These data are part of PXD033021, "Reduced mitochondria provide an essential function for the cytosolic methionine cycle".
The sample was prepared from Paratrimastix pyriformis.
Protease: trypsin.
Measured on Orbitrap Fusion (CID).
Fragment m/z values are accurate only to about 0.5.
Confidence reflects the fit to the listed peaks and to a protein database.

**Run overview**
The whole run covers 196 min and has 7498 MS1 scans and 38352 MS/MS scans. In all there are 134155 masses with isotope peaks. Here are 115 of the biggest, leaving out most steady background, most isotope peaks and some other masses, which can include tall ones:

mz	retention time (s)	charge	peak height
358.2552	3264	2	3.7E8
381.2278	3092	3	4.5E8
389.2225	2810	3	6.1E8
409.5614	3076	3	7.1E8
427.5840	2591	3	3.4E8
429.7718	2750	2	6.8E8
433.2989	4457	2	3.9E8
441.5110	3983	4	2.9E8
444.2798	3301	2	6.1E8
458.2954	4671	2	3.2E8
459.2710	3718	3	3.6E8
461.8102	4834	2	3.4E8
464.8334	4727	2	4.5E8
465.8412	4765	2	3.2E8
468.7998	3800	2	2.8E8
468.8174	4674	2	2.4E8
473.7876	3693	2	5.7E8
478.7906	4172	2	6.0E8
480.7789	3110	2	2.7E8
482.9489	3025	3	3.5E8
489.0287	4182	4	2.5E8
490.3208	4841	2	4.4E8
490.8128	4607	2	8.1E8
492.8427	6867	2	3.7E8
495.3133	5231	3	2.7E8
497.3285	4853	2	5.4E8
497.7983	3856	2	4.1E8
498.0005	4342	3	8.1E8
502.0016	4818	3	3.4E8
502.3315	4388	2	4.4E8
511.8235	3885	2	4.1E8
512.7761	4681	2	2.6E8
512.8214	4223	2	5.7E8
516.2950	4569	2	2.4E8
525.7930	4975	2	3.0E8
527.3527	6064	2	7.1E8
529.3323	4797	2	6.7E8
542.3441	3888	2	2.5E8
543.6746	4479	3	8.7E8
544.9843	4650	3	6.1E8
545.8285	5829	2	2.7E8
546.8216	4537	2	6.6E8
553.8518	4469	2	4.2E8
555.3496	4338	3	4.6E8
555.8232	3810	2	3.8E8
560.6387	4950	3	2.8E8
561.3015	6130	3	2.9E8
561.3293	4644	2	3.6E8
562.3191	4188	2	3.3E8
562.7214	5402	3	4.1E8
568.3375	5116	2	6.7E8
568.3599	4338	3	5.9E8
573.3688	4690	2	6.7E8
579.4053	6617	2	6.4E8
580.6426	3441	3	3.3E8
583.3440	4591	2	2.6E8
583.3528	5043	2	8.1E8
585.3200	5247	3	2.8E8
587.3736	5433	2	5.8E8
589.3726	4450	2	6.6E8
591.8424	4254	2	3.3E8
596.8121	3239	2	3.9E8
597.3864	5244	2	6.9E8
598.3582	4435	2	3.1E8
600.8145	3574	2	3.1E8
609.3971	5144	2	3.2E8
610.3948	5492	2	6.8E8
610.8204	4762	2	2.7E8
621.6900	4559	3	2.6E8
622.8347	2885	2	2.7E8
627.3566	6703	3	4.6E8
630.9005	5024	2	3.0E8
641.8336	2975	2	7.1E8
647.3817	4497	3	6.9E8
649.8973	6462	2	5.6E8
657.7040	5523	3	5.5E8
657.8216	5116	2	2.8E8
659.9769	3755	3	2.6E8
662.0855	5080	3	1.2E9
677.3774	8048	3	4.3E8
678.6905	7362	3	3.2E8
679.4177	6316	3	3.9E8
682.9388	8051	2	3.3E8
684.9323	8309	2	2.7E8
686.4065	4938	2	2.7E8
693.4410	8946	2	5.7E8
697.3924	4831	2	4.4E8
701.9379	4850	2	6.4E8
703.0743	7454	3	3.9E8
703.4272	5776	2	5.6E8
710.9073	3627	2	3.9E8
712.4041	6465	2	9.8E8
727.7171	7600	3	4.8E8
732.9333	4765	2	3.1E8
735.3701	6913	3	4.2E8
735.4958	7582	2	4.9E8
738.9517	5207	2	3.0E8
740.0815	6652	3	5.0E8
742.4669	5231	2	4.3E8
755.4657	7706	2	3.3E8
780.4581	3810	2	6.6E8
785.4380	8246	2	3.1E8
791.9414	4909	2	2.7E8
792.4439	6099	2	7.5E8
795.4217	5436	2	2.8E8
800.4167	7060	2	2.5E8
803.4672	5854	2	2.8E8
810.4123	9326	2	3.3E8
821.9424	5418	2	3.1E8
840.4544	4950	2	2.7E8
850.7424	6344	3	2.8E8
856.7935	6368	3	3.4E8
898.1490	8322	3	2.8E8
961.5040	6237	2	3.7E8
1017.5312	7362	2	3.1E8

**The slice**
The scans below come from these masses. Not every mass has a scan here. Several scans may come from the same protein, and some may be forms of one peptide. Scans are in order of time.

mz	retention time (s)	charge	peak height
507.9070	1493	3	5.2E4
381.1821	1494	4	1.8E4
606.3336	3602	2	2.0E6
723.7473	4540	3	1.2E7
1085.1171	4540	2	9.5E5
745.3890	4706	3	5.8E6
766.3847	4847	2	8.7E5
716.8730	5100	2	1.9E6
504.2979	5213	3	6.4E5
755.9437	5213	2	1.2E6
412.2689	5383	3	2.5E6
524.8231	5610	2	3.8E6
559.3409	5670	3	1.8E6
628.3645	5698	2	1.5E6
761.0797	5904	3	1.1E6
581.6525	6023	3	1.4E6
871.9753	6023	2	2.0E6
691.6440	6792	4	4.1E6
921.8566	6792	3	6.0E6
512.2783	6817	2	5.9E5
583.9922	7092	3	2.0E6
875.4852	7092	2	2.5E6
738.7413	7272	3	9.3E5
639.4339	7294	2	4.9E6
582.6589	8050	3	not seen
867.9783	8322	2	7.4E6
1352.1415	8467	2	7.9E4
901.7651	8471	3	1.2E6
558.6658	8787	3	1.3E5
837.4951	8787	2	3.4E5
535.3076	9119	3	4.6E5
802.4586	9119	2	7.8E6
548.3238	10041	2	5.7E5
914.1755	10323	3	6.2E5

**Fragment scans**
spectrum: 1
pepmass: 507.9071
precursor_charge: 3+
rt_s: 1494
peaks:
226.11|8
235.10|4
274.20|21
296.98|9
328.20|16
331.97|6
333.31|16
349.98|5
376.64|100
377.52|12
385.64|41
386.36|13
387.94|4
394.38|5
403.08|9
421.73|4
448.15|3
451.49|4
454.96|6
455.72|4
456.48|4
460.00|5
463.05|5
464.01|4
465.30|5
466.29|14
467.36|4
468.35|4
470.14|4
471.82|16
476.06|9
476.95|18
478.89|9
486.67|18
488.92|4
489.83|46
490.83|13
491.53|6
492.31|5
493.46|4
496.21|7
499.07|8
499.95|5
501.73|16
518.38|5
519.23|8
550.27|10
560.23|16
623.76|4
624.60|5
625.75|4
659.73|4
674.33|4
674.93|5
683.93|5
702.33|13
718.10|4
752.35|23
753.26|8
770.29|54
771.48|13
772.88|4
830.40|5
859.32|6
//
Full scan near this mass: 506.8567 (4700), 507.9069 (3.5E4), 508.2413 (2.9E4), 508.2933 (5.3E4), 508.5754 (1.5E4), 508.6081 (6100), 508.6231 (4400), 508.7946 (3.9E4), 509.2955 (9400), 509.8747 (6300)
Assigned peaks: 274.20 is y2 +VR, 403.08 is y3 +E, 376.64 is y6++ +PHD, 770.29 is b4, 385.64 is b4++, 560.23 is b7++ +PHD, 674.33 is b9++ +EV, 328.20 is y5++ or b3++, 752.35 is y6 or b4-H2O, 771.48 is b4 13C
Possible peptides:
1) [+229.1629]-C[+57.0215]QHDPHDEVR | 98%

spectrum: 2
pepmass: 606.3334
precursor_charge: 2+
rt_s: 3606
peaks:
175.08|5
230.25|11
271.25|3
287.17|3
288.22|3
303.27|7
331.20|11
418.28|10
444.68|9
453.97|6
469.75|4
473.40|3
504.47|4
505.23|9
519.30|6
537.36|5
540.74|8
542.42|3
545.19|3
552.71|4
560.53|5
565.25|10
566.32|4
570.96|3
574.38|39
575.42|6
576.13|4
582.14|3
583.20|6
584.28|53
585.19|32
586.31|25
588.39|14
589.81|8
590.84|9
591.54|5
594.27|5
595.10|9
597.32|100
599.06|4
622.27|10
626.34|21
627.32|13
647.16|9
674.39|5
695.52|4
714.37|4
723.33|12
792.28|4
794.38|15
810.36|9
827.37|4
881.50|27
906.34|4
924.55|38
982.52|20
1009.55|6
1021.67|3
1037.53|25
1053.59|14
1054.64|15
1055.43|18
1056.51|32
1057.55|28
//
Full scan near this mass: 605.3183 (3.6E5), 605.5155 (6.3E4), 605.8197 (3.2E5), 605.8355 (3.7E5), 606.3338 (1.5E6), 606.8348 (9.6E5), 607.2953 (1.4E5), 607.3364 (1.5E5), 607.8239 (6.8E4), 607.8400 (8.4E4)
Assigned peaks: 175.08 is y1 +R, 288.22 is y2 +I, 794.38 is y7, 881.50 is y8 +S, 331.20 is b1 +[+229.1629]-T, 418.28 is b2 +S, 565.25 is b3 +F, 622.27 is b4 +G, 723.33 is b5 +T, 810.36 is b6 +S, 924.55 is b7 +N, 1037.53 is b8 +I, 906.34 is b7-H2O, 303.27 is a1, 537.36 is a3, 594.27 is a4, 1009.55 is a8, 597.32 is parent-H2O++, 566.32 is b3 13C
Possible peptides:
1) [+229.1629]-TSFGTSNIR | 99%

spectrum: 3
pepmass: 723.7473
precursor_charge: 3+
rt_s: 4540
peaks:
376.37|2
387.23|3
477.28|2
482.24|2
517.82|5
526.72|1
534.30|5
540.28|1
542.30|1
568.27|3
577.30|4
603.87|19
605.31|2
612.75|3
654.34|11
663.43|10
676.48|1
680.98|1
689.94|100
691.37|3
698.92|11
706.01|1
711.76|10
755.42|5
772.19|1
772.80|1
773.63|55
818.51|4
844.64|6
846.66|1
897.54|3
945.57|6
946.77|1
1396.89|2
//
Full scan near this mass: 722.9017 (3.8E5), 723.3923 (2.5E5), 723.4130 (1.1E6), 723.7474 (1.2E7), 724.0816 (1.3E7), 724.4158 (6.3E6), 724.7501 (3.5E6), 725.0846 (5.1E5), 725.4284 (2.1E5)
Assigned peaks: 376.37 is y1 +K[+229.1629], 477.28 is y2 +T, 534.30 is y3 +G, 676.48 is y5 +AA, 773.63 is y6 +P, 387.23 is y6++, 844.64 is y7 +A, 945.57 is y8 +T, 577.30 is b11++, 612.75 is b12++ +A, 663.43 is b13++ +T, 1396.89 is b14 +A, 698.92 is b14++, 818.51 is b17++ +PAA, 897.54 is b19++ +GT, 755.42 is y6-H2O, 517.82 is b10-H2O++, 568.27 is b11-H2O++, 603.87 is b12-H2O++, 654.34 is b13-H2O++, 689.94 is b14-H2O++
Possible peptides:
1) [+229.1629]-APAAPATATATATAPAAGTK[+229.1629] | 99%

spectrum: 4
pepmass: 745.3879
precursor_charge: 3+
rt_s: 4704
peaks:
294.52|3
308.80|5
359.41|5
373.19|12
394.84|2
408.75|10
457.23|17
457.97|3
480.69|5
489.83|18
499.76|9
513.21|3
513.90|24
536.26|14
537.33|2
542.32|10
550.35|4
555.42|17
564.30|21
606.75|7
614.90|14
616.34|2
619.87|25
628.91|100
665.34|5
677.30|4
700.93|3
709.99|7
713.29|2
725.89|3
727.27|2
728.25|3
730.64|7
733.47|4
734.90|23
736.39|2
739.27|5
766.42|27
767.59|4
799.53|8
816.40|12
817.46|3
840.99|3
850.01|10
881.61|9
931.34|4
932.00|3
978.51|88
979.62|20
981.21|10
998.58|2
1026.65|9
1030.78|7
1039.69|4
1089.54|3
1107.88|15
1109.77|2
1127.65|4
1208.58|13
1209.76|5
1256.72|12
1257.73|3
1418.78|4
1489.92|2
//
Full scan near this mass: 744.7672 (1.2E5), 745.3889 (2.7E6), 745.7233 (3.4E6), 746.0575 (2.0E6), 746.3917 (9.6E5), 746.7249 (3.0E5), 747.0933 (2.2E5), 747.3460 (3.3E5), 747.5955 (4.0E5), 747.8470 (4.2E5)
Assigned peaks: 373.19 is y3 +VVR, 536.26 is y4 +Y, 665.34 is y5 +E, 766.42 is y6 +T, 881.61 is y7 +D, 978.51 is y8 +P, 489.83 is y8++, 1208.58 is y10 +TE, 1418.78 is y12 +PL, 709.99 is y12++, 1489.92 is y13 +A, 616.34 is b3 +[+229.1629]-RTE, 308.80 is b3++, 816.40 is b5 +EA, 408.75 is b5++, 457.23 is b6++ +P, 1026.65 is b7 +L, 513.90 is b7++, 1127.65 is b8 +T, 564.30 is b8++, 1256.72 is b9 +E, 628.91 is b9++, 677.30 is b10++ +P, 734.90 is b11++ +D, 850.01 is b13++ +TE, 981.21 is b15++ +YV, 1030.78 is b16++ +V, 1089.54 is y9-H2O, 555.42 is b8-H2O++, 619.87 is b9-H2O++, 725.89 is b11-H2O++, 840.99 is b13-H2O++, 998.58 is a7, 537.33 is y4 13C, 767.59 is y6 13C, 817.46 is b5 13C, 979.62 is y8 13C, 1209.76 is y10 13C, 1257.73 is b9 13C
Possible peptides:
1) [+229.1629]-RTEEAPLTEPDTEYVVR | 99%

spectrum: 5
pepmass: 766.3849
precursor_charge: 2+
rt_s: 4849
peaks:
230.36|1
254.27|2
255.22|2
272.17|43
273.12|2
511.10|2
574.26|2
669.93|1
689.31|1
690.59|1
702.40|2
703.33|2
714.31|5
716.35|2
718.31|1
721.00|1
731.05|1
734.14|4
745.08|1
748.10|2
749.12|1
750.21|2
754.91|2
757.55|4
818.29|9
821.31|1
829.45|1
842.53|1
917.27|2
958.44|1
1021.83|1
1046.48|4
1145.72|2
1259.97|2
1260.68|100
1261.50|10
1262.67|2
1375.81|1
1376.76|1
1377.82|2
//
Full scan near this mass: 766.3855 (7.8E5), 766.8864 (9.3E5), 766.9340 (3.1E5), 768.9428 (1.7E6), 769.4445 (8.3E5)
Assigned peaks: 272.17 is y2 +PR, 714.31 is y6, 818.29 is b6, 1046.48 is b8 +VE, 1145.72 is b9 +V, 1260.68 is b10 +D, 757.55 is parent-H2O++, 1261.50 is b10 13C
Possible peptides:
1) [+229.1629]-AAAMEDVEVDPR | 99%

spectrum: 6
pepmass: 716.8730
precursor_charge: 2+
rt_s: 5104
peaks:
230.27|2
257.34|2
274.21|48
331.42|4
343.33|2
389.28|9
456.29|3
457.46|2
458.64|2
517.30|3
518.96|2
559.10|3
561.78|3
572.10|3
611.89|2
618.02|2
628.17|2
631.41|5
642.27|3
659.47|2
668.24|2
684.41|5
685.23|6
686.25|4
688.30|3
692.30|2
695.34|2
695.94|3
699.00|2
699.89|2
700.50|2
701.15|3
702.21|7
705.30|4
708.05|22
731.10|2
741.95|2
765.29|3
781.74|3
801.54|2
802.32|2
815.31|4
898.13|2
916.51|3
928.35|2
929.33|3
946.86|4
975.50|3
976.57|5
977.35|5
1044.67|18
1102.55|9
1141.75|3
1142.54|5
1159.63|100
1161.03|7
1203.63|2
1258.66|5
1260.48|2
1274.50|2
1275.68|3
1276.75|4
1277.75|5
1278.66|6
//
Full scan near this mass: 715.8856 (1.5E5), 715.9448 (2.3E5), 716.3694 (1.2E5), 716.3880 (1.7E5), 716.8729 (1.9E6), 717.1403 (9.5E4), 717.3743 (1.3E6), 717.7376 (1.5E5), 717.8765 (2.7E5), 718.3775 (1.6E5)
Assigned peaks: 274.21 is y2 +VR, 389.28 is y3 +D, 916.51 is y8, 1102.55 is y9 +W, 517.30 is b2 +[+229.1629]-TW, 631.41 is b3 +N, 1044.67 is b7, 1159.63 is b8 +D, 1258.66 is b9 +V, 684.41 is b4-H2O, 1142.54 is b8-NH3, 708.05 is parent-H2O++
Possible peptides:
1) [+229.1629]-TWNALNDDVR | 99%

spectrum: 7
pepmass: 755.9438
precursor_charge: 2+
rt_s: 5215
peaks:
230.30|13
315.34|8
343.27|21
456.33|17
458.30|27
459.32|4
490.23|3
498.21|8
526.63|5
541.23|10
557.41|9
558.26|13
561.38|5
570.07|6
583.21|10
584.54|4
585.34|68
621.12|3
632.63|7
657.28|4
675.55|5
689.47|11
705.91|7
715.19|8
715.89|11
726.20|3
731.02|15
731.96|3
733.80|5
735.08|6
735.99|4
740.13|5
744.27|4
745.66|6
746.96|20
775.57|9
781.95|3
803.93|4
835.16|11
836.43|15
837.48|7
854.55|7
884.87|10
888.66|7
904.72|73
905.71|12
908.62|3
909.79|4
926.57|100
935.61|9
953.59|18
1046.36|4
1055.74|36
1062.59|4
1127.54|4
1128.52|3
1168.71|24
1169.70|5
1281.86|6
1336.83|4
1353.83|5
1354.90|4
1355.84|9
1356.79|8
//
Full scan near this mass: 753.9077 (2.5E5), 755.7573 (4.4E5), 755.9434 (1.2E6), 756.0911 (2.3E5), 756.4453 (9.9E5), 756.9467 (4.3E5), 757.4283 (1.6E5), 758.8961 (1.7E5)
Assigned peaks: 558.26 is y5, 657.28 is y6 +V, 926.57 is y9 +PAT, 1055.74 is y10 +E, 1168.71 is y11 +L, 343.27 is b1 +[+229.1629]-L, 456.33 is b2 +L, 585.34 is b3 +E, 854.55 is b6 +PAT, 953.59 is b7 +V, 1336.83 is b11, 541.23 is y5-NH3, 908.62 is y9-H2O, 836.43 is b6-H2O, 935.61 is b7-H2O, 315.34 is a1, 557.41 is a3, 746.96 is parent-H2O++, 837.48 is b6-H2O 13C, 1169.70 is y11 13C
Possible peptides:
1) [+229.1629]-LLEPATVPASQR | 99%

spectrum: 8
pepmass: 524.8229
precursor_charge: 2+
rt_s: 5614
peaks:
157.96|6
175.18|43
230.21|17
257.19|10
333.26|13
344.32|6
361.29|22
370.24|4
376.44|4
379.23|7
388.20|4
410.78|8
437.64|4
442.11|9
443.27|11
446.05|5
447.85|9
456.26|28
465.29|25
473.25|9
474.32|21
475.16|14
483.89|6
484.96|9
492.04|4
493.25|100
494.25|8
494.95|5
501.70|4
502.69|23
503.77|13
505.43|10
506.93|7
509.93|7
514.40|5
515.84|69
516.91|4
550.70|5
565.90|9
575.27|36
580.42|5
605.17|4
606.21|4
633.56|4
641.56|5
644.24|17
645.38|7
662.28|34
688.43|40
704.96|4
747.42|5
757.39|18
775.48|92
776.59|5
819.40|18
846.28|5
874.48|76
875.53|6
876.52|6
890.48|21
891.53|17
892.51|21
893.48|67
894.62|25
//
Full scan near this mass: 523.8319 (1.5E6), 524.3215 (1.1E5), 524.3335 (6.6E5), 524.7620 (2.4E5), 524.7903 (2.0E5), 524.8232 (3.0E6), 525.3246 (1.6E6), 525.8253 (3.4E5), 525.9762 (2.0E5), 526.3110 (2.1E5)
Assigned peaks: 175.18 is y1 +R, 688.43 is y6, 361.29 is b1 +[+229.1629]-M, 662.28 is b4 +LTS, 775.48 is b5 +L, 874.48 is b6 +V, 257.19 is y2-NH3, 370.24 is y3-NH3, 644.24 is b4-H2O, 757.39 is b5-H2O, 333.26 is a1, 456.26 is b2-H2O or y4-H2O, 474.32 is b2 or y4, 575.27 is y5 or b3, 515.84 is parent-H2O++, 645.38 is b4-H2O 13C, 776.59 is b5 13C, 875.53 is b6 13C
Possible peptides:
1) [+229.1629]-MLTSLVR | 80%

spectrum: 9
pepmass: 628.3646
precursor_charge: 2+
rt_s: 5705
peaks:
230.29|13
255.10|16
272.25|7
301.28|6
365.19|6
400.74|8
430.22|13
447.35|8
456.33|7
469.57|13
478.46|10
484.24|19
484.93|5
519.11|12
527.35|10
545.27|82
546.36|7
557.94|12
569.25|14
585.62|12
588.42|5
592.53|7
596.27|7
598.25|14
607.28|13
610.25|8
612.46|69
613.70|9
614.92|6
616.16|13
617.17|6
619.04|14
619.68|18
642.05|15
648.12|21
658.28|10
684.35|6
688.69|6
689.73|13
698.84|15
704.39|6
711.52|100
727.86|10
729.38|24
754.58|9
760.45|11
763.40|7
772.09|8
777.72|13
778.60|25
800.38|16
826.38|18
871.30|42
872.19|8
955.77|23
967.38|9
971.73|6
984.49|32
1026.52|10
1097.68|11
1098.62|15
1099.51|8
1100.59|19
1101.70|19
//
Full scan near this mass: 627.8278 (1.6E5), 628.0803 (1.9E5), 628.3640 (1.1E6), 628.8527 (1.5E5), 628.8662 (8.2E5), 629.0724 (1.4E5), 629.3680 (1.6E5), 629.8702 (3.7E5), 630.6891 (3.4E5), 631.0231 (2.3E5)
Assigned peaks: 272.25 is y2 +PR, 456.33 is y4 +AL, 527.35 is y5 +A, 598.25 is y6 +A, 711.52 is y7 +L, 826.38 is y8 +D, 478.46 is y9++ +E, 301.28 is b1 +[+229.1629]-A, 430.22 is b2 +E, 545.27 is b3 +D, 658.28 is b4 +L, 729.38 is b5 +A, 800.38 is b6 +A, 871.30 is b7 +A, 984.49 is b8 +L, 255.10 is y2-NH3, 546.36 is b3 13C, 872.19 is b7 13C
Possible peptides:
1) [+229.1629]-AEDLAAALPR | 99%

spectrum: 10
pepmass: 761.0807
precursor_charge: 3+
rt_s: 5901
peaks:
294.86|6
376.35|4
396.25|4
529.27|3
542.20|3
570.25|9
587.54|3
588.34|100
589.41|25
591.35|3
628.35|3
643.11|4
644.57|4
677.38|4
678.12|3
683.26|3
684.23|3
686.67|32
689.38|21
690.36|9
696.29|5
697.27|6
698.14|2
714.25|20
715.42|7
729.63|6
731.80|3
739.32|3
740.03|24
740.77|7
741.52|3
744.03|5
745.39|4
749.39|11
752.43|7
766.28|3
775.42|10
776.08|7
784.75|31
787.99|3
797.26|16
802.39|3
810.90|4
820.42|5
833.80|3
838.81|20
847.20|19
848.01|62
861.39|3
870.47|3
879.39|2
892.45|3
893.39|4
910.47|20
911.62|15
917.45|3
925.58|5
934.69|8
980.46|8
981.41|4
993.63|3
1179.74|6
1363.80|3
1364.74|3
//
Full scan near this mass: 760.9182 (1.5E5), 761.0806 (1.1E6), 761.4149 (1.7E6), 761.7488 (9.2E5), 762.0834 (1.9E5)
Assigned peaks: 376.35 is y1 +K[+229.1629], 588.34 is y3 +PD, 689.38 is y4 +T, 802.39 is y5 +L, 917.45 is y6 +D, 686.67 is y12++, 784.75 is y14++ +PV, 870.47 is y16++ +TA, 934.69 is y17++ +Q, 542.20 is b5, 714.25 is b7 +TA, 910.47 is b9 +PV, 1364.74 is b15, 797.26 is b17++ +DL, 847.20 is b18++ +T, 570.25 is y3-H2O, 775.42 is y14-H2O++, 396.25 is b4-H2O, 696.29 is b7-H2O, 892.45 is b9-H2O, 838.81 is b18-H2O++ or b18-NH3++, 589.41 is y3 13C, 690.36 is y4 13C, 715.42 is b7 13C
Possible peptides:
1) NVTVQTAPVPGSAAADLTPDK[+229.1629] | 99%

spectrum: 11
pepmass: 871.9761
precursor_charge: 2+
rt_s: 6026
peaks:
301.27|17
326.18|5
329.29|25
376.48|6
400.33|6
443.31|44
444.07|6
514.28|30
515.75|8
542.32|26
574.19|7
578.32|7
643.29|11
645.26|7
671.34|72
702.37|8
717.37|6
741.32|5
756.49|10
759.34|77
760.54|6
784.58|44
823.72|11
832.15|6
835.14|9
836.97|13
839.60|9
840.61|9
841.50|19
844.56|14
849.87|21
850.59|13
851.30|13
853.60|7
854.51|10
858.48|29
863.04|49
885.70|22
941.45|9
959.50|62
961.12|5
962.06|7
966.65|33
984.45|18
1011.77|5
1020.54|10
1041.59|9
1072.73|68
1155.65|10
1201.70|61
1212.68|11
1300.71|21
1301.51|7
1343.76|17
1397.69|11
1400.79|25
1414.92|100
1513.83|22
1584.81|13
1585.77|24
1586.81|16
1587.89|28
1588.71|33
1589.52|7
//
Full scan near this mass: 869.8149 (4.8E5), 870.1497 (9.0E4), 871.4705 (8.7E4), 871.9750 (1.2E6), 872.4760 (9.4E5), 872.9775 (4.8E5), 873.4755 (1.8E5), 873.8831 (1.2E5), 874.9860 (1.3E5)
Assigned peaks: 400.33 is y4, 645.26 is y7 +GGM, 702.37 is y8 +G, 759.34 is y9 +G, 858.48 is y10 +V, 959.50 is y11 +T, 1072.73 is y12 +L, 1201.70 is y13 +E, 1300.71 is y14 +V, 1414.92 is y15 +N, 329.29 is b1 +[+229.1629]-V, 443.31 is b2 +N, 542.32 is b3 +V, 671.34 is b4 +E, 784.58 is b5 +L, 885.70 is b6 +T, 984.45 is b7 +V, 1041.59 is b8 +G, 1155.65 is b10 +GG, 1212.68 is b11 +G, 1343.76 is b12 +M, 1400.79 is b13 +G, 326.18 is y3-NH3, 741.32 is y9-H2O, 841.50 is y10-NH3, 941.45 is y11-H2O, 1397.69 is y15-NH3, 966.65 is b7-H2O, 301.27 is a1, 514.28 is a3, 756.49 is a5, 863.04 is parent-H2O++, 760.54 is y9 13C
Possible peptides:
1) [+229.1629]-VNVELTVGGGGMGPAR | 99%

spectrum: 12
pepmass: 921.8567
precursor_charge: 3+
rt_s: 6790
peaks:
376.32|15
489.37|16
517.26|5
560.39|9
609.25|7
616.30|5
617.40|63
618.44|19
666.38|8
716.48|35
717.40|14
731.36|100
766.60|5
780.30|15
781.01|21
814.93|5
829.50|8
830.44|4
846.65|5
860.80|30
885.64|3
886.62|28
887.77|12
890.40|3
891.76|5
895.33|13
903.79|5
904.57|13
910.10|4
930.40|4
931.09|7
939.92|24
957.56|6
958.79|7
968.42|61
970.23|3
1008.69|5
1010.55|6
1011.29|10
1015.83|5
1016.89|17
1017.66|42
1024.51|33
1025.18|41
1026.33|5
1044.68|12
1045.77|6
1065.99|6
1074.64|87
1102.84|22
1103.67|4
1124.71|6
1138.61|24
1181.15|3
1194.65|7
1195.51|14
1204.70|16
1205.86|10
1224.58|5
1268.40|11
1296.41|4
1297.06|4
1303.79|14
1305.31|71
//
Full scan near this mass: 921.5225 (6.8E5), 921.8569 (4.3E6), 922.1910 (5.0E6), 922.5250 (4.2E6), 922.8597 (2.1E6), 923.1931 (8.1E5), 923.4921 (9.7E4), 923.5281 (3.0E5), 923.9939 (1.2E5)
Assigned peaks: 376.32 is y1 +K[+229.1629], 489.37 is y2 +L, 560.39 is y3 +A, 617.40 is y4 +G, 716.48 is y5 +V, 829.50 is y6 +L, 886.62 is y7 +G, 957.56 is y8 +A, 1044.68 is y9 +S, 1204.70 is y10 +C[+57.0215], 1303.79 is y11 +V, 1016.89 is y15++, 1074.64 is y16++ +D, 517.26 is b3 +[+229.1629]-SSI, 616.30 is b4 +V, 731.36 is b5 +D, 666.38 is b8++ +K[+229.1629]EN, 780.30 is b10++ +EV, 860.80 is b11++ +C[+57.0215], 939.92 is b13++ +SA, 968.42 is b14++ +G, 1024.51 is b15++ +L, 1102.84 is b17++ +VG, 1194.65 is b19++ +AL, 618.44 is y4 13C, 717.40 is y5 13C, 830.44 is y6 13C, 887.77 is y7 13C, 1045.77 is y9 13C, 1205.86 is y10 13C
Possible peptides:
1) [+229.1629]-SSIVDK[+229.1629]ENEVC[+57.0215]SAGLVGALK[+229.1629] | 99%

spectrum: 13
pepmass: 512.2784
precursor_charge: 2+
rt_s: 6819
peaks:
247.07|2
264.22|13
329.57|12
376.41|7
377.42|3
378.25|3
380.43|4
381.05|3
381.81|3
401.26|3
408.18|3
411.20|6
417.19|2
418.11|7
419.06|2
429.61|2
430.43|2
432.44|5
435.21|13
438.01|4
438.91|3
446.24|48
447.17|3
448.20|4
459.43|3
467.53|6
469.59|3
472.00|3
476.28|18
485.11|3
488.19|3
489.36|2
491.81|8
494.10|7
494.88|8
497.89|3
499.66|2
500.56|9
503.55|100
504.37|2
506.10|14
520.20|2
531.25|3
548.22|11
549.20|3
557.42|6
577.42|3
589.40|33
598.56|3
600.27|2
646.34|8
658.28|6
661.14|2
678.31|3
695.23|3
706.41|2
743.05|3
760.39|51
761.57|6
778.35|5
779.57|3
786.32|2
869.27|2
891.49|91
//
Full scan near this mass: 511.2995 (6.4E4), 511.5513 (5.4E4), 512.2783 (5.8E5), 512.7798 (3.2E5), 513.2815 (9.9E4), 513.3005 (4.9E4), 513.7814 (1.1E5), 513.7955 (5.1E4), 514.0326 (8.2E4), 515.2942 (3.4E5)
Assigned peaks: 264.22 is y2 +MN, 378.25 is y3 +N, 435.21 is y4 +G, 548.22 is y5 +I, 695.23 is y6 +F, 476.28 is b2 +[+229.1629]-VF, 589.40 is b3 +I, 646.34 is b4 +G, 760.39 is b5 +N, 891.49 is b6 +M, 247.07 is y2-NH3, 418.11 is y4-NH3, 531.25 is y5-NH3, 678.31 is y6-NH3, 503.55 is parent-H2O++, 419.06 is y4-NH3 13C, 549.20 is y5 13C, 761.57 is b5 13C
Possible peptides:
1) [+229.1629]-VFIGNMN | 99%

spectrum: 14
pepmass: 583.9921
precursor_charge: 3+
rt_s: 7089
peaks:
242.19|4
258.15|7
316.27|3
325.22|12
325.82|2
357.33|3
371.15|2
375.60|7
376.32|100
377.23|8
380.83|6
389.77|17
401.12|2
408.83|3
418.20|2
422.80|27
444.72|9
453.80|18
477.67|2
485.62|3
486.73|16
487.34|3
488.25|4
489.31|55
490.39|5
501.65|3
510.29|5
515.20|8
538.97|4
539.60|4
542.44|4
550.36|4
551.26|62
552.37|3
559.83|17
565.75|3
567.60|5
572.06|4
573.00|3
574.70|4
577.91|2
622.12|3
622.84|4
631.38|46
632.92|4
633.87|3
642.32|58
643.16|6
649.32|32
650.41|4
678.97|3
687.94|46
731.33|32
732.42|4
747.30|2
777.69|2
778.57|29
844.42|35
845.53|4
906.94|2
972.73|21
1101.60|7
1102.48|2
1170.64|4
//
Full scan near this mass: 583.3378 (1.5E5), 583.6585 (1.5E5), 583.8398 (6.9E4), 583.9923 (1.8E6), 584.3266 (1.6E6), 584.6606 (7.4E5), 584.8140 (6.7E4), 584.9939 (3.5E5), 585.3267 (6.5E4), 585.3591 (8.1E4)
Assigned peaks: 376.32 is y1 +K[+229.1629], 489.31 is y2 +L, 649.32 is y3 +C[+57.0215], 325.22 is y3++, 778.57 is y4 +E, 389.77 is y4++, 453.80 is y5++ +Q, 510.29 is y6++ +I, 515.20 is b2 +[+229.1629]-WV, 731.33 is b4 +SE, 844.42 is b5 +I, 422.80 is b5++, 972.73 is b6 +Q, 486.73 is b6++, 1101.60 is b7 +E, 551.26 is b7++, 687.94 is b9++ +C[+57.0215]L, 444.72 is y5-H2O++, 631.38 is b8++ or y3-H2O, 377.23 is y1 13C, 490.39 is y2 13C, 650.41 is y3 13C, 732.42 is b4 13C, 845.53 is b5 13C, 1102.48 is b7 13C
Possible peptides:
1) [+229.1629]-WVSEIQEC[+57.0215]LK[+229.1629] | 99%

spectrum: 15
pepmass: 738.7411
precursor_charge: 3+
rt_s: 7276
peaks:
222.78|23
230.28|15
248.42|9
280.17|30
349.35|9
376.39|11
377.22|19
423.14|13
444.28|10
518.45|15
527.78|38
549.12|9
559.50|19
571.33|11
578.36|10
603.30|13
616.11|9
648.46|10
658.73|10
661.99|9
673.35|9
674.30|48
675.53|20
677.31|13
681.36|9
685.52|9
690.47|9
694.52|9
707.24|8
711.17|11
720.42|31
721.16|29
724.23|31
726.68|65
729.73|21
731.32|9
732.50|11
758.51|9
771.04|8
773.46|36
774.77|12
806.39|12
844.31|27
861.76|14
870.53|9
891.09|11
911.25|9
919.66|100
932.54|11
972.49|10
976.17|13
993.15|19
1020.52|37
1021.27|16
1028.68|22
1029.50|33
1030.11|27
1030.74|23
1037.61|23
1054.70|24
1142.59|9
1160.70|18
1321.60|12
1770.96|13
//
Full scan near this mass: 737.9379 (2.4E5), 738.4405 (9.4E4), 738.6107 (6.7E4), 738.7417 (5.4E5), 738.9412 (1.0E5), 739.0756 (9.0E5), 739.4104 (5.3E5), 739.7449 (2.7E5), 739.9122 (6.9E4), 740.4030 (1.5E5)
Assigned peaks: 444.28 is y3 +LRR, 222.78 is y3++, 559.50 is y4 +D, 280.17 is y4++, 1054.70 is y9, 527.78 is y9++, 578.36 is y10++ +T, 806.39 is y15++, 919.66 is y17++ +PE, 377.22 is b1 +[+229.1629]-F, 603.30 is b3 +PE, 773.46 is b5 +AV, 844.31 is b6 +A, 972.49 is b7 +Q, 1160.70 is b9 +ST, 1770.96 is b15, 1020.52 is b17++ +LR, 1037.61 is y9-NH3, 1142.59 is b9-H2O, 349.35 is a1, 674.30 is y5 or b4, 771.04 is y14++ or b13++
Possible peptides:
1) [+229.1629]-FPEAVAQSTPGILDDLRR | 99%

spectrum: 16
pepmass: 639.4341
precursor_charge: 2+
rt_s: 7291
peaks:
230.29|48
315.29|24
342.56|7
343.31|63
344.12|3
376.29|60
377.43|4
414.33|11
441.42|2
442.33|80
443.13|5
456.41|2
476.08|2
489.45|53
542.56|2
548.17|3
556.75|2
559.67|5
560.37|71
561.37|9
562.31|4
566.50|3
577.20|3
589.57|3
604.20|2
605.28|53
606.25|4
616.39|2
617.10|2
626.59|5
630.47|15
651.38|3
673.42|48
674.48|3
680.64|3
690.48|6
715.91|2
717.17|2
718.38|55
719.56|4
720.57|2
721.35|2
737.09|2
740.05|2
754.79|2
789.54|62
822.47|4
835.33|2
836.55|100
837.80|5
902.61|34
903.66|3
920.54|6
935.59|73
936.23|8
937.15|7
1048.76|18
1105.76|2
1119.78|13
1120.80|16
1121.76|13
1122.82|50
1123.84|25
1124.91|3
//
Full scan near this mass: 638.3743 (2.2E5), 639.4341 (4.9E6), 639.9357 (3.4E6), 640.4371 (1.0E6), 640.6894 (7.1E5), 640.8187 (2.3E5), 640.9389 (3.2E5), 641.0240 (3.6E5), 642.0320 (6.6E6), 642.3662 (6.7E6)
Assigned peaks: 376.29 is y1 +K[+229.1629], 489.45 is y2 +I, 560.37 is y3 +A, 673.42 is y4 +L, 836.55 is y5 +Y, 935.59 is y6 +V, 343.31 is b1 +[+229.1629]-L, 442.33 is b2 +V, 605.28 is b3 +Y, 718.38 is b4 +L, 789.54 is b5 +A, 902.61 is b6 +I, 315.29 is a1, 414.33 is a2, 690.48 is a4, 630.47 is parent-H2O++, 377.43 is y1 13C, 443.13 is b2 13C, 561.37 is y3 13C, 606.25 is b3 13C, 674.48 is y4 13C, 719.56 is b4 13C, 903.66 is b6 13C
Possible peptides:
1) [+229.1629]-LVYLAIK[+229.1629] | 99%

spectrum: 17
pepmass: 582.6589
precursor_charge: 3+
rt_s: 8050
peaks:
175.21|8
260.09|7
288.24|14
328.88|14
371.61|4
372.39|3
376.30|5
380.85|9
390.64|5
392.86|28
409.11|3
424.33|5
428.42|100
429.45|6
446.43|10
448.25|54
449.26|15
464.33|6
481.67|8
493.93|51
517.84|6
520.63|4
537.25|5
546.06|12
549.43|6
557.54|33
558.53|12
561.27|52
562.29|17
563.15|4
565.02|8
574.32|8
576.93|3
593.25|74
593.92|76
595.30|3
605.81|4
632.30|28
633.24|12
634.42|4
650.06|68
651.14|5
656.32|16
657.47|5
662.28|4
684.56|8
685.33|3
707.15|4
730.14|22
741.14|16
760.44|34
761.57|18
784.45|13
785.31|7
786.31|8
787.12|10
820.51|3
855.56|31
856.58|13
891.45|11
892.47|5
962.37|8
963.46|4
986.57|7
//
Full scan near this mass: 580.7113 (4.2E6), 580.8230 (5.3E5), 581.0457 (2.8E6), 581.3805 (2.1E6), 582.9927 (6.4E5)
Assigned peaks: 175.21 is y1 +R, 288.24 is y2 +L, 448.25 is y3 +C[+57.0215], 561.27 is y4 +L, 632.30 is y5 +A, 760.44 is y6 +Q, 380.85 is y6++, 891.45 is y7 +M, 446.43 is y7++, 962.37 is y8 +A, 481.67 is y8++, 546.06 is y9++ +Q, 595.30 is y10++ +V, 656.32 is b4, 328.88 is b4++, 784.45 is b5 +Q, 392.86 is b5++, 855.56 is b6 +A, 428.42 is b6++, 986.57 is b7 +M, 493.93 is b7++, 593.25 is b9++ +QA, 650.06 is b10++ +L, 730.14 is b11++ +C[+57.0215], 449.26 is y3 13C, 562.29 is y4 13C, 633.24 is y5 13C, 657.47 is b4 13C, 761.57 is y6 13C, 785.31 is b5 13C, 856.58 is b6 13C, 892.47 is y7 13C, 963.46 is y8 13C
Possible peptides:
1) [+229.1629]-VEVVQAMQALC[+57.0215]LR | 99%

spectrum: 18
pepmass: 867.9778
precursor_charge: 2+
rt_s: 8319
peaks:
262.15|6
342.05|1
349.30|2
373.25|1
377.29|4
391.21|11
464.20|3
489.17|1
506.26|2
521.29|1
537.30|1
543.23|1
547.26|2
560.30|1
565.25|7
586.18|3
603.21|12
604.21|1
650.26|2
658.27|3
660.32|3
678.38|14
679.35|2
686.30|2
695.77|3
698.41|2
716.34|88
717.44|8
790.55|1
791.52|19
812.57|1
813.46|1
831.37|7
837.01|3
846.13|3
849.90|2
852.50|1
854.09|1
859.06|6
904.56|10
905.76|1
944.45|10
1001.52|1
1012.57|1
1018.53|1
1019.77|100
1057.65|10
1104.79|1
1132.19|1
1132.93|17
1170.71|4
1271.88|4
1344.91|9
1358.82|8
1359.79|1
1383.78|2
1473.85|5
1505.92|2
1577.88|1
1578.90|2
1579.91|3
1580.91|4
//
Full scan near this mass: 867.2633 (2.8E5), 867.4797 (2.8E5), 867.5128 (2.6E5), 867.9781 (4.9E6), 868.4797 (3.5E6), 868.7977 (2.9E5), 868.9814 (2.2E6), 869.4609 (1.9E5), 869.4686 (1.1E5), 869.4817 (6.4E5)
Assigned peaks: 262.15 is y2 +SR, 391.21 is y3 +E, 506.26 is y4 +D, 603.21 is y5 +P, 716.34 is y6 +I, 831.37 is y7 +D, 944.45 is y8 +I, 1057.65 is y9 +I, 1170.71 is y10 +L, 1271.88 is y11 +T, 1358.82 is y12 +S, 377.29 is b1 +[+229.1629]-F, 464.20 is b2 +S, 565.25 is b3 +T, 678.38 is b4 +L, 791.52 is b5 +I, 904.56 is b6 +I, 1019.77 is b7 +D, 1344.91 is b10 +IPD, 1473.85 is b11 +E, 698.41 is y6-H2O, 660.32 is b4-H2O, 349.30 is a1, 859.06 is parent-H2O++, 604.21 is y5 13C, 679.35 is b4 13C, 717.44 is y6 13C, 905.76 is b6 13C, 1359.79 is y12 13C
Possible peptides:
1) [+229.1629]-FSTLIIDIPDESR | 99%

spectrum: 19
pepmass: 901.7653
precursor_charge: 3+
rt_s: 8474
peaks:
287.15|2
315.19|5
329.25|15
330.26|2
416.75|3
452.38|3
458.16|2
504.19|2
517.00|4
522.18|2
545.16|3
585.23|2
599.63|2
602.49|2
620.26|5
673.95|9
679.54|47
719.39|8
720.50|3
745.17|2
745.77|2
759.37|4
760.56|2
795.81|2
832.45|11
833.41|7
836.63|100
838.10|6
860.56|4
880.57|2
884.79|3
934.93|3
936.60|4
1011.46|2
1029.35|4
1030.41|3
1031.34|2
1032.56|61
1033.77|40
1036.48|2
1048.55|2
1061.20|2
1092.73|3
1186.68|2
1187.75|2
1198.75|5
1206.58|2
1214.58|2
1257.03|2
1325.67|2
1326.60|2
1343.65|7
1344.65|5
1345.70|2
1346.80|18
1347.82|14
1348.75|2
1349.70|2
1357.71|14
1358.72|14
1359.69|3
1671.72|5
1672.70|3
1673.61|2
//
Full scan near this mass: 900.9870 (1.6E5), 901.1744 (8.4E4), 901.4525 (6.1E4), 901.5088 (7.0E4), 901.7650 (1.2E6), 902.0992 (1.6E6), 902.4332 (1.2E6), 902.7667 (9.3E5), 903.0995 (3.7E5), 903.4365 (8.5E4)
Assigned peaks: 329.25 is y3 +PGR, 458.16 is y4 +E, 545.16 is y5 +S, 1357.71 is y12, 679.54 is y12++, 759.37 is y13++ +C[+57.0215], 1671.72 is y15 +PG, 836.63 is y15++, 936.60 is y17++ +AE, 287.15 is b1 +[+229.1629]-G, 620.26 is b4 +FAD, 719.39 is b5 +V, 832.45 is b6 +L, 1032.56 is b8 +AE, 1346.80 is b11 +PGC[+57.0215], 673.95 is b11++, 720.50 is b5 13C, 833.41 is b6 13C, 1347.82 is b11 13C, 1358.72 is y12 13C, 1672.70 is y15 13C
Possible peptides:
1) [+229.1629]-GFADVLAEPGC[+57.0215]PPDLVC[+57.0215]MSEPGR | 99%

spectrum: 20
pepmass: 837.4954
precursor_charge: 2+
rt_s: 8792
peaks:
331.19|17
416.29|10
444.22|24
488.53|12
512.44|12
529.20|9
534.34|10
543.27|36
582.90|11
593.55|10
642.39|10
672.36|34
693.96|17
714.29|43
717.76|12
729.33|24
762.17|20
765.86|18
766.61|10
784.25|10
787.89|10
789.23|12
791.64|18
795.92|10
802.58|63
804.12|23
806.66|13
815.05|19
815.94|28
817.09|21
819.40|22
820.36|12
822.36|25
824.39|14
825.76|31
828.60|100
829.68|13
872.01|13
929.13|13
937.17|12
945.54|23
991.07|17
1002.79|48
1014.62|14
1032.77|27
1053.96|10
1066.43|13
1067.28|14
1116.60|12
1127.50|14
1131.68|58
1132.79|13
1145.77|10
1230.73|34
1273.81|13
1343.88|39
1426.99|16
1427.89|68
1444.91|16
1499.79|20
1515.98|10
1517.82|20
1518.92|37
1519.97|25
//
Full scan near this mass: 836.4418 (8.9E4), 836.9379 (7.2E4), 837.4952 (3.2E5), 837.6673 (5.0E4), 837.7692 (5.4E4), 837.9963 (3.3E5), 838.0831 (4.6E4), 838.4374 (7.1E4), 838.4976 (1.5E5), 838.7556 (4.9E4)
Assigned peaks: 529.20 is y4, 642.39 is y5 +L, 729.33 is y6 +S, 1002.79 is y8 +C[+57.0215]L, 1131.68 is y9 +E, 1230.73 is y10 +V, 1343.88 is y11 +L, 331.19 is b1 +[+229.1629]-T, 444.22 is b2 +L, 543.27 is b3 +V, 672.36 is b4 +E, 945.54 is b6 +C[+57.0215]L, 1032.77 is b7 +S, 1145.77 is b8 +L, 1273.81 is b9 +Q, 1499.79 is b11 +LL, 1014.62 is b7-H2O, 1127.50 is b8-H2O, 416.29 is a2, 828.60 is parent-H2O++, 1132.79 is y9 13C
Possible peptides:
1) [+229.1629]-TLVEC[+57.0215]LSLQLLR | 99%

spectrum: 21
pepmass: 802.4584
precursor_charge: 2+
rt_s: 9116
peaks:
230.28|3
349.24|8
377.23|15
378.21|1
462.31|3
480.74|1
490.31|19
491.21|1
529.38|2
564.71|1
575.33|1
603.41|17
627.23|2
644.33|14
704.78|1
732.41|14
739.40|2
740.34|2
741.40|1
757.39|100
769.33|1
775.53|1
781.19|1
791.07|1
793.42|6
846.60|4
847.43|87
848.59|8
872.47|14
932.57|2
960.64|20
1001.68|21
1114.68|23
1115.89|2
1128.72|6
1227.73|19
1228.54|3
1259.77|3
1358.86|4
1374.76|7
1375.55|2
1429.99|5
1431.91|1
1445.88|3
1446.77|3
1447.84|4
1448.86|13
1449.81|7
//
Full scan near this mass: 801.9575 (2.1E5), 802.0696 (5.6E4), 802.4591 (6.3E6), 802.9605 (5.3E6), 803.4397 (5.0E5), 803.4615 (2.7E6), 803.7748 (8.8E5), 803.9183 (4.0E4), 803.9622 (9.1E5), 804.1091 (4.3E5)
Assigned peaks: 644.33 is y6, 757.39 is y7 +L, 872.47 is y8 +D, 1001.68 is y9 +E, 1114.68 is y10 +L, 1227.73 is y11 +L, 377.23 is b1 +[+229.1629]-F, 490.31 is b2 +L, 603.41 is b3 +L, 732.41 is b4 +E, 847.43 is b5 +D, 960.64 is b6 +L, 1128.72 is b8 +PA, 1259.77 is b9 +M, 1358.86 is b10 +V, 1429.99 is b11 +A, 627.23 is y6-NH3, 739.40 is y7-H2O, 349.24 is a1, 462.31 is a2, 793.42 is parent-H2O++, 378.21 is b1 13C, 491.21 is b2 13C, 848.59 is b5 13C, 1228.54 is y11 13C
Possible peptides:
1) [+229.1629]-FLLEDLPAMVAR | 99%

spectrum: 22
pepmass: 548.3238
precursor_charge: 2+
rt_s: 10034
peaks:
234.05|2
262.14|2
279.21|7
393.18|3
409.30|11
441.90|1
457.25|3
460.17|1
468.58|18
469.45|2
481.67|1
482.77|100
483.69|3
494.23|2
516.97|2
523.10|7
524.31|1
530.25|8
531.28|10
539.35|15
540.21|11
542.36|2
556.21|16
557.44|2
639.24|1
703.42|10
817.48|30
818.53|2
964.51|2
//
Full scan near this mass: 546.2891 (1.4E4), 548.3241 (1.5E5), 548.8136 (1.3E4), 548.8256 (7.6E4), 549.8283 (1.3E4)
Assigned peaks: 279.21 is y2 +FL, 393.18 is y3 +N, 540.21 is y4 +F, 457.25 is b3 +[+229.1629]-VGA, 556.21 is b4 +V, 703.42 is b5 +F, 817.48 is b6 +N, 964.51 is b7 +F, 262.14 is y2-NH3, 523.10 is y4-NH3, 539.35 is parent-H2O++, 818.53 is b6 13C
Possible peptides:
1) [+229.1629]-VGAVFNFL | 99%

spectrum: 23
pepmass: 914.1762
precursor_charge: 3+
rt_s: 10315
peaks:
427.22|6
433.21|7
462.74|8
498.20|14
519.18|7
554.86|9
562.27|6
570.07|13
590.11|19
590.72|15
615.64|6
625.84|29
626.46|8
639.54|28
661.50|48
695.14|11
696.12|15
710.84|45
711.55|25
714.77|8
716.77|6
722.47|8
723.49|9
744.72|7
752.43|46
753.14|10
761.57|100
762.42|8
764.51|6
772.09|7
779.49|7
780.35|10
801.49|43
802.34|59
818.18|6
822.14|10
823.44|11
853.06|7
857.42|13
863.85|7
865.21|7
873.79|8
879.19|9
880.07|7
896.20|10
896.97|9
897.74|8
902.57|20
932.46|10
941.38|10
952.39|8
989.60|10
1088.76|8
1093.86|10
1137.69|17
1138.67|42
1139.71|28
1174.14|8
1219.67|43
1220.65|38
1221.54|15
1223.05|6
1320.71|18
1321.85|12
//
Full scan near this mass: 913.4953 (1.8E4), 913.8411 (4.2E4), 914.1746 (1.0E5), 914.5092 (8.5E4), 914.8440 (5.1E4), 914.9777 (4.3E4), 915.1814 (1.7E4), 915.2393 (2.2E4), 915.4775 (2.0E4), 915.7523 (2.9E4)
Assigned peaks: 823.44 is y8, 952.39 is y9 +E, 1219.67 is y12 +PVA, 1320.71 is y13 +T, 873.79 is y18++, 761.57 is b15++, 764.51 is b6-H2O, 752.43 is b15-H2O++, 710.84 is y14++ or b14++
Possible peptides:
1) [+229.1629]-APPSTVAAAIAAAVTPVAEPVADTLAH | 90%

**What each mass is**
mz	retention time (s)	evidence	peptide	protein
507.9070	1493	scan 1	[+229.1629]-C[+57.0215]QHDPHDEVR	Coatomer subunit gamma (A0ABQ8UPY7)
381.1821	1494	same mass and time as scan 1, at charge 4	[+229.1629]-C[+57.0215]QHDPHDEVR	Coatomer subunit gamma (A0ABQ8UPY7)
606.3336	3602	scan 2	[+229.1629]-TSFGTSNIR	Lupus brain antigen (A0ABQ8UXD1)
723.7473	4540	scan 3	[+229.1629]-APAAPATATATATAPAAGTK[+229.1629]	Rna binding protein (A0ABQ8UCA4)
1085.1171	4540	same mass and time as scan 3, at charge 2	[+229.1629]-APAAPATATATATAPAAGTK[+229.1629]	Rna binding protein (A0ABQ8UCA4)
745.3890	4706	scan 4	[+229.1629]-RTEEAPLTEPDTEYVVR	Coatomer subunit gamma (A0ABQ8UPY7)
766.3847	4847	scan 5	[+229.1629]-AAAMEDVEVDPR	Lupus brain antigen (A0ABQ8UXD1)
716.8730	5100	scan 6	[+229.1629]-TWNALNDDVR	Lupus brain antigen (A0ABQ8UXD1)
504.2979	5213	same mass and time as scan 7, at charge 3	[+229.1629]-LLEPATVPASQR	Coatomer subunit gamma (A0ABQ8UPY7)
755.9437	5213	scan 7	[+229.1629]-LLEPATVPASQR	Coatomer subunit gamma (A0ABQ8UPY7)
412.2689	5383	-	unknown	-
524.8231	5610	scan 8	[+229.1629]-MLTSLVR (uncertain)	Coatomer subunit gamma (A0ABQ8UPY7), if the peptide is right
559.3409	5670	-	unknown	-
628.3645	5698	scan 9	[+229.1629]-AEDLAAALPR	Lupus brain antigen (A0ABQ8UXD1)
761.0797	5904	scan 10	NVTVQTAPVPGSAAADLTPDK[+229.1629]	Coatomer subunit gamma (A0ABQ8UPY7)
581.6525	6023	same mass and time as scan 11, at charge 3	[+229.1629]-VNVELTVGGGGMGPAR	Rna binding protein (A0ABQ8UCA4)
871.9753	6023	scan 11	[+229.1629]-VNVELTVGGGGMGPAR	Rna binding protein (A0ABQ8UCA4)
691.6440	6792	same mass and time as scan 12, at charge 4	[+229.1629]-SSIVDK[+229.1629]ENEVC[+57.0215]SAGLVGALK[+229.1629]	Coatomer subunit gamma (A0ABQ8UPY7)
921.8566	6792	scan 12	[+229.1629]-SSIVDK[+229.1629]ENEVC[+57.0215]SAGLVGALK[+229.1629]	Coatomer subunit gamma (A0ABQ8UPY7)
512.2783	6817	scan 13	[+229.1629]-VFIGNMN	Rna binding protein (A0ABQ8UCA4)
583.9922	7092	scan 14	[+229.1629]-WVSEIQEC[+57.0215]LK[+229.1629]	Coatomer subunit gamma (A0ABQ8UPY7)
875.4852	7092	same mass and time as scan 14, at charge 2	[+229.1629]-WVSEIQEC[+57.0215]LK[+229.1629]	Coatomer subunit gamma (A0ABQ8UPY7)
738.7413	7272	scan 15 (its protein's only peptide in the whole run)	[+229.1629]-FPEAVAQSTPGILDDLRR	Tripartite motif-containing protein 10 (A0ABQ8USV0) (rests on one peptide)
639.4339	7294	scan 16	[+229.1629]-LVYLAIK[+229.1629]	Coatomer subunit gamma (A0ABQ8UPY7)
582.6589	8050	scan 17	[+229.1629]-VEVVQAMQALC[+57.0215]LR	Coatomer subunit gamma (A0ABQ8UPY7)
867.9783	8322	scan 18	[+229.1629]-FSTLIIDIPDESR	Coatomer subunit gamma (A0ABQ8UPY7)
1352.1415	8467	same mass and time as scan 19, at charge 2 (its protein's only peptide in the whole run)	[+229.1629]-GFADVLAEPGC[+57.0215]PPDLVC[+57.0215]MSEPGR	ornithine decarboxylase (A0ABQ8UNI4) (rests on one peptide)
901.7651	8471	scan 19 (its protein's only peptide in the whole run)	[+229.1629]-GFADVLAEPGC[+57.0215]PPDLVC[+57.0215]MSEPGR	ornithine decarboxylase (A0ABQ8UNI4) (rests on one peptide)
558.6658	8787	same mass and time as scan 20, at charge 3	[+229.1629]-TLVEC[+57.0215]LSLQLLR	Lupus brain antigen (A0ABQ8UXD1)
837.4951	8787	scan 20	[+229.1629]-TLVEC[+57.0215]LSLQLLR	Lupus brain antigen (A0ABQ8UXD1)
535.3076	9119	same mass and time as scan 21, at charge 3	[+229.1629]-FLLEDLPAMVAR	Coatomer subunit gamma (A0ABQ8UPY7)
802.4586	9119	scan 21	[+229.1629]-FLLEDLPAMVAR	Coatomer subunit gamma (A0ABQ8UPY7)
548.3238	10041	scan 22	[+229.1629]-VGAVFNFL	Coatomer subunit gamma (A0ABQ8UPY7)
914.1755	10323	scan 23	[+229.1629]-APPSTVAAAIAAAVTPVAEPVADTLAH	Lupus brain antigen (A0ABQ8UXD1)

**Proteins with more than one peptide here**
- Scans 1, 4, 7, 10, 12, 14, 16, 17, 18, 21 and 22: 11 peptides of Coatomer subunit gamma (PAPYR_2264, A0ABQ8UPY7). These scans cover residues 163-169, 222-241, 253-262, 442-467, 472-479, 625-634, 643-666, 778-794 and 821-841 of its 1022 residues. Scan 8 may belong here too.
- Scans 2, 5, 6, 9, 20 and 23: 6 peptides of Lupus brain antigen (PAPYR_366, A0ABQ8UXD1). These scans cover residues 18-27, 100-108, 1250-1259, 1412-1423, 2092-2103 and 2464-2490 of its 2636 residues.
- Scans 3, 11 and 13: 3 peptides of Rna binding protein (PAPYR_7728, A0ABQ8UCA4). These scans cover residues 54-60, 121-136 and 259-278 of its 328 residues.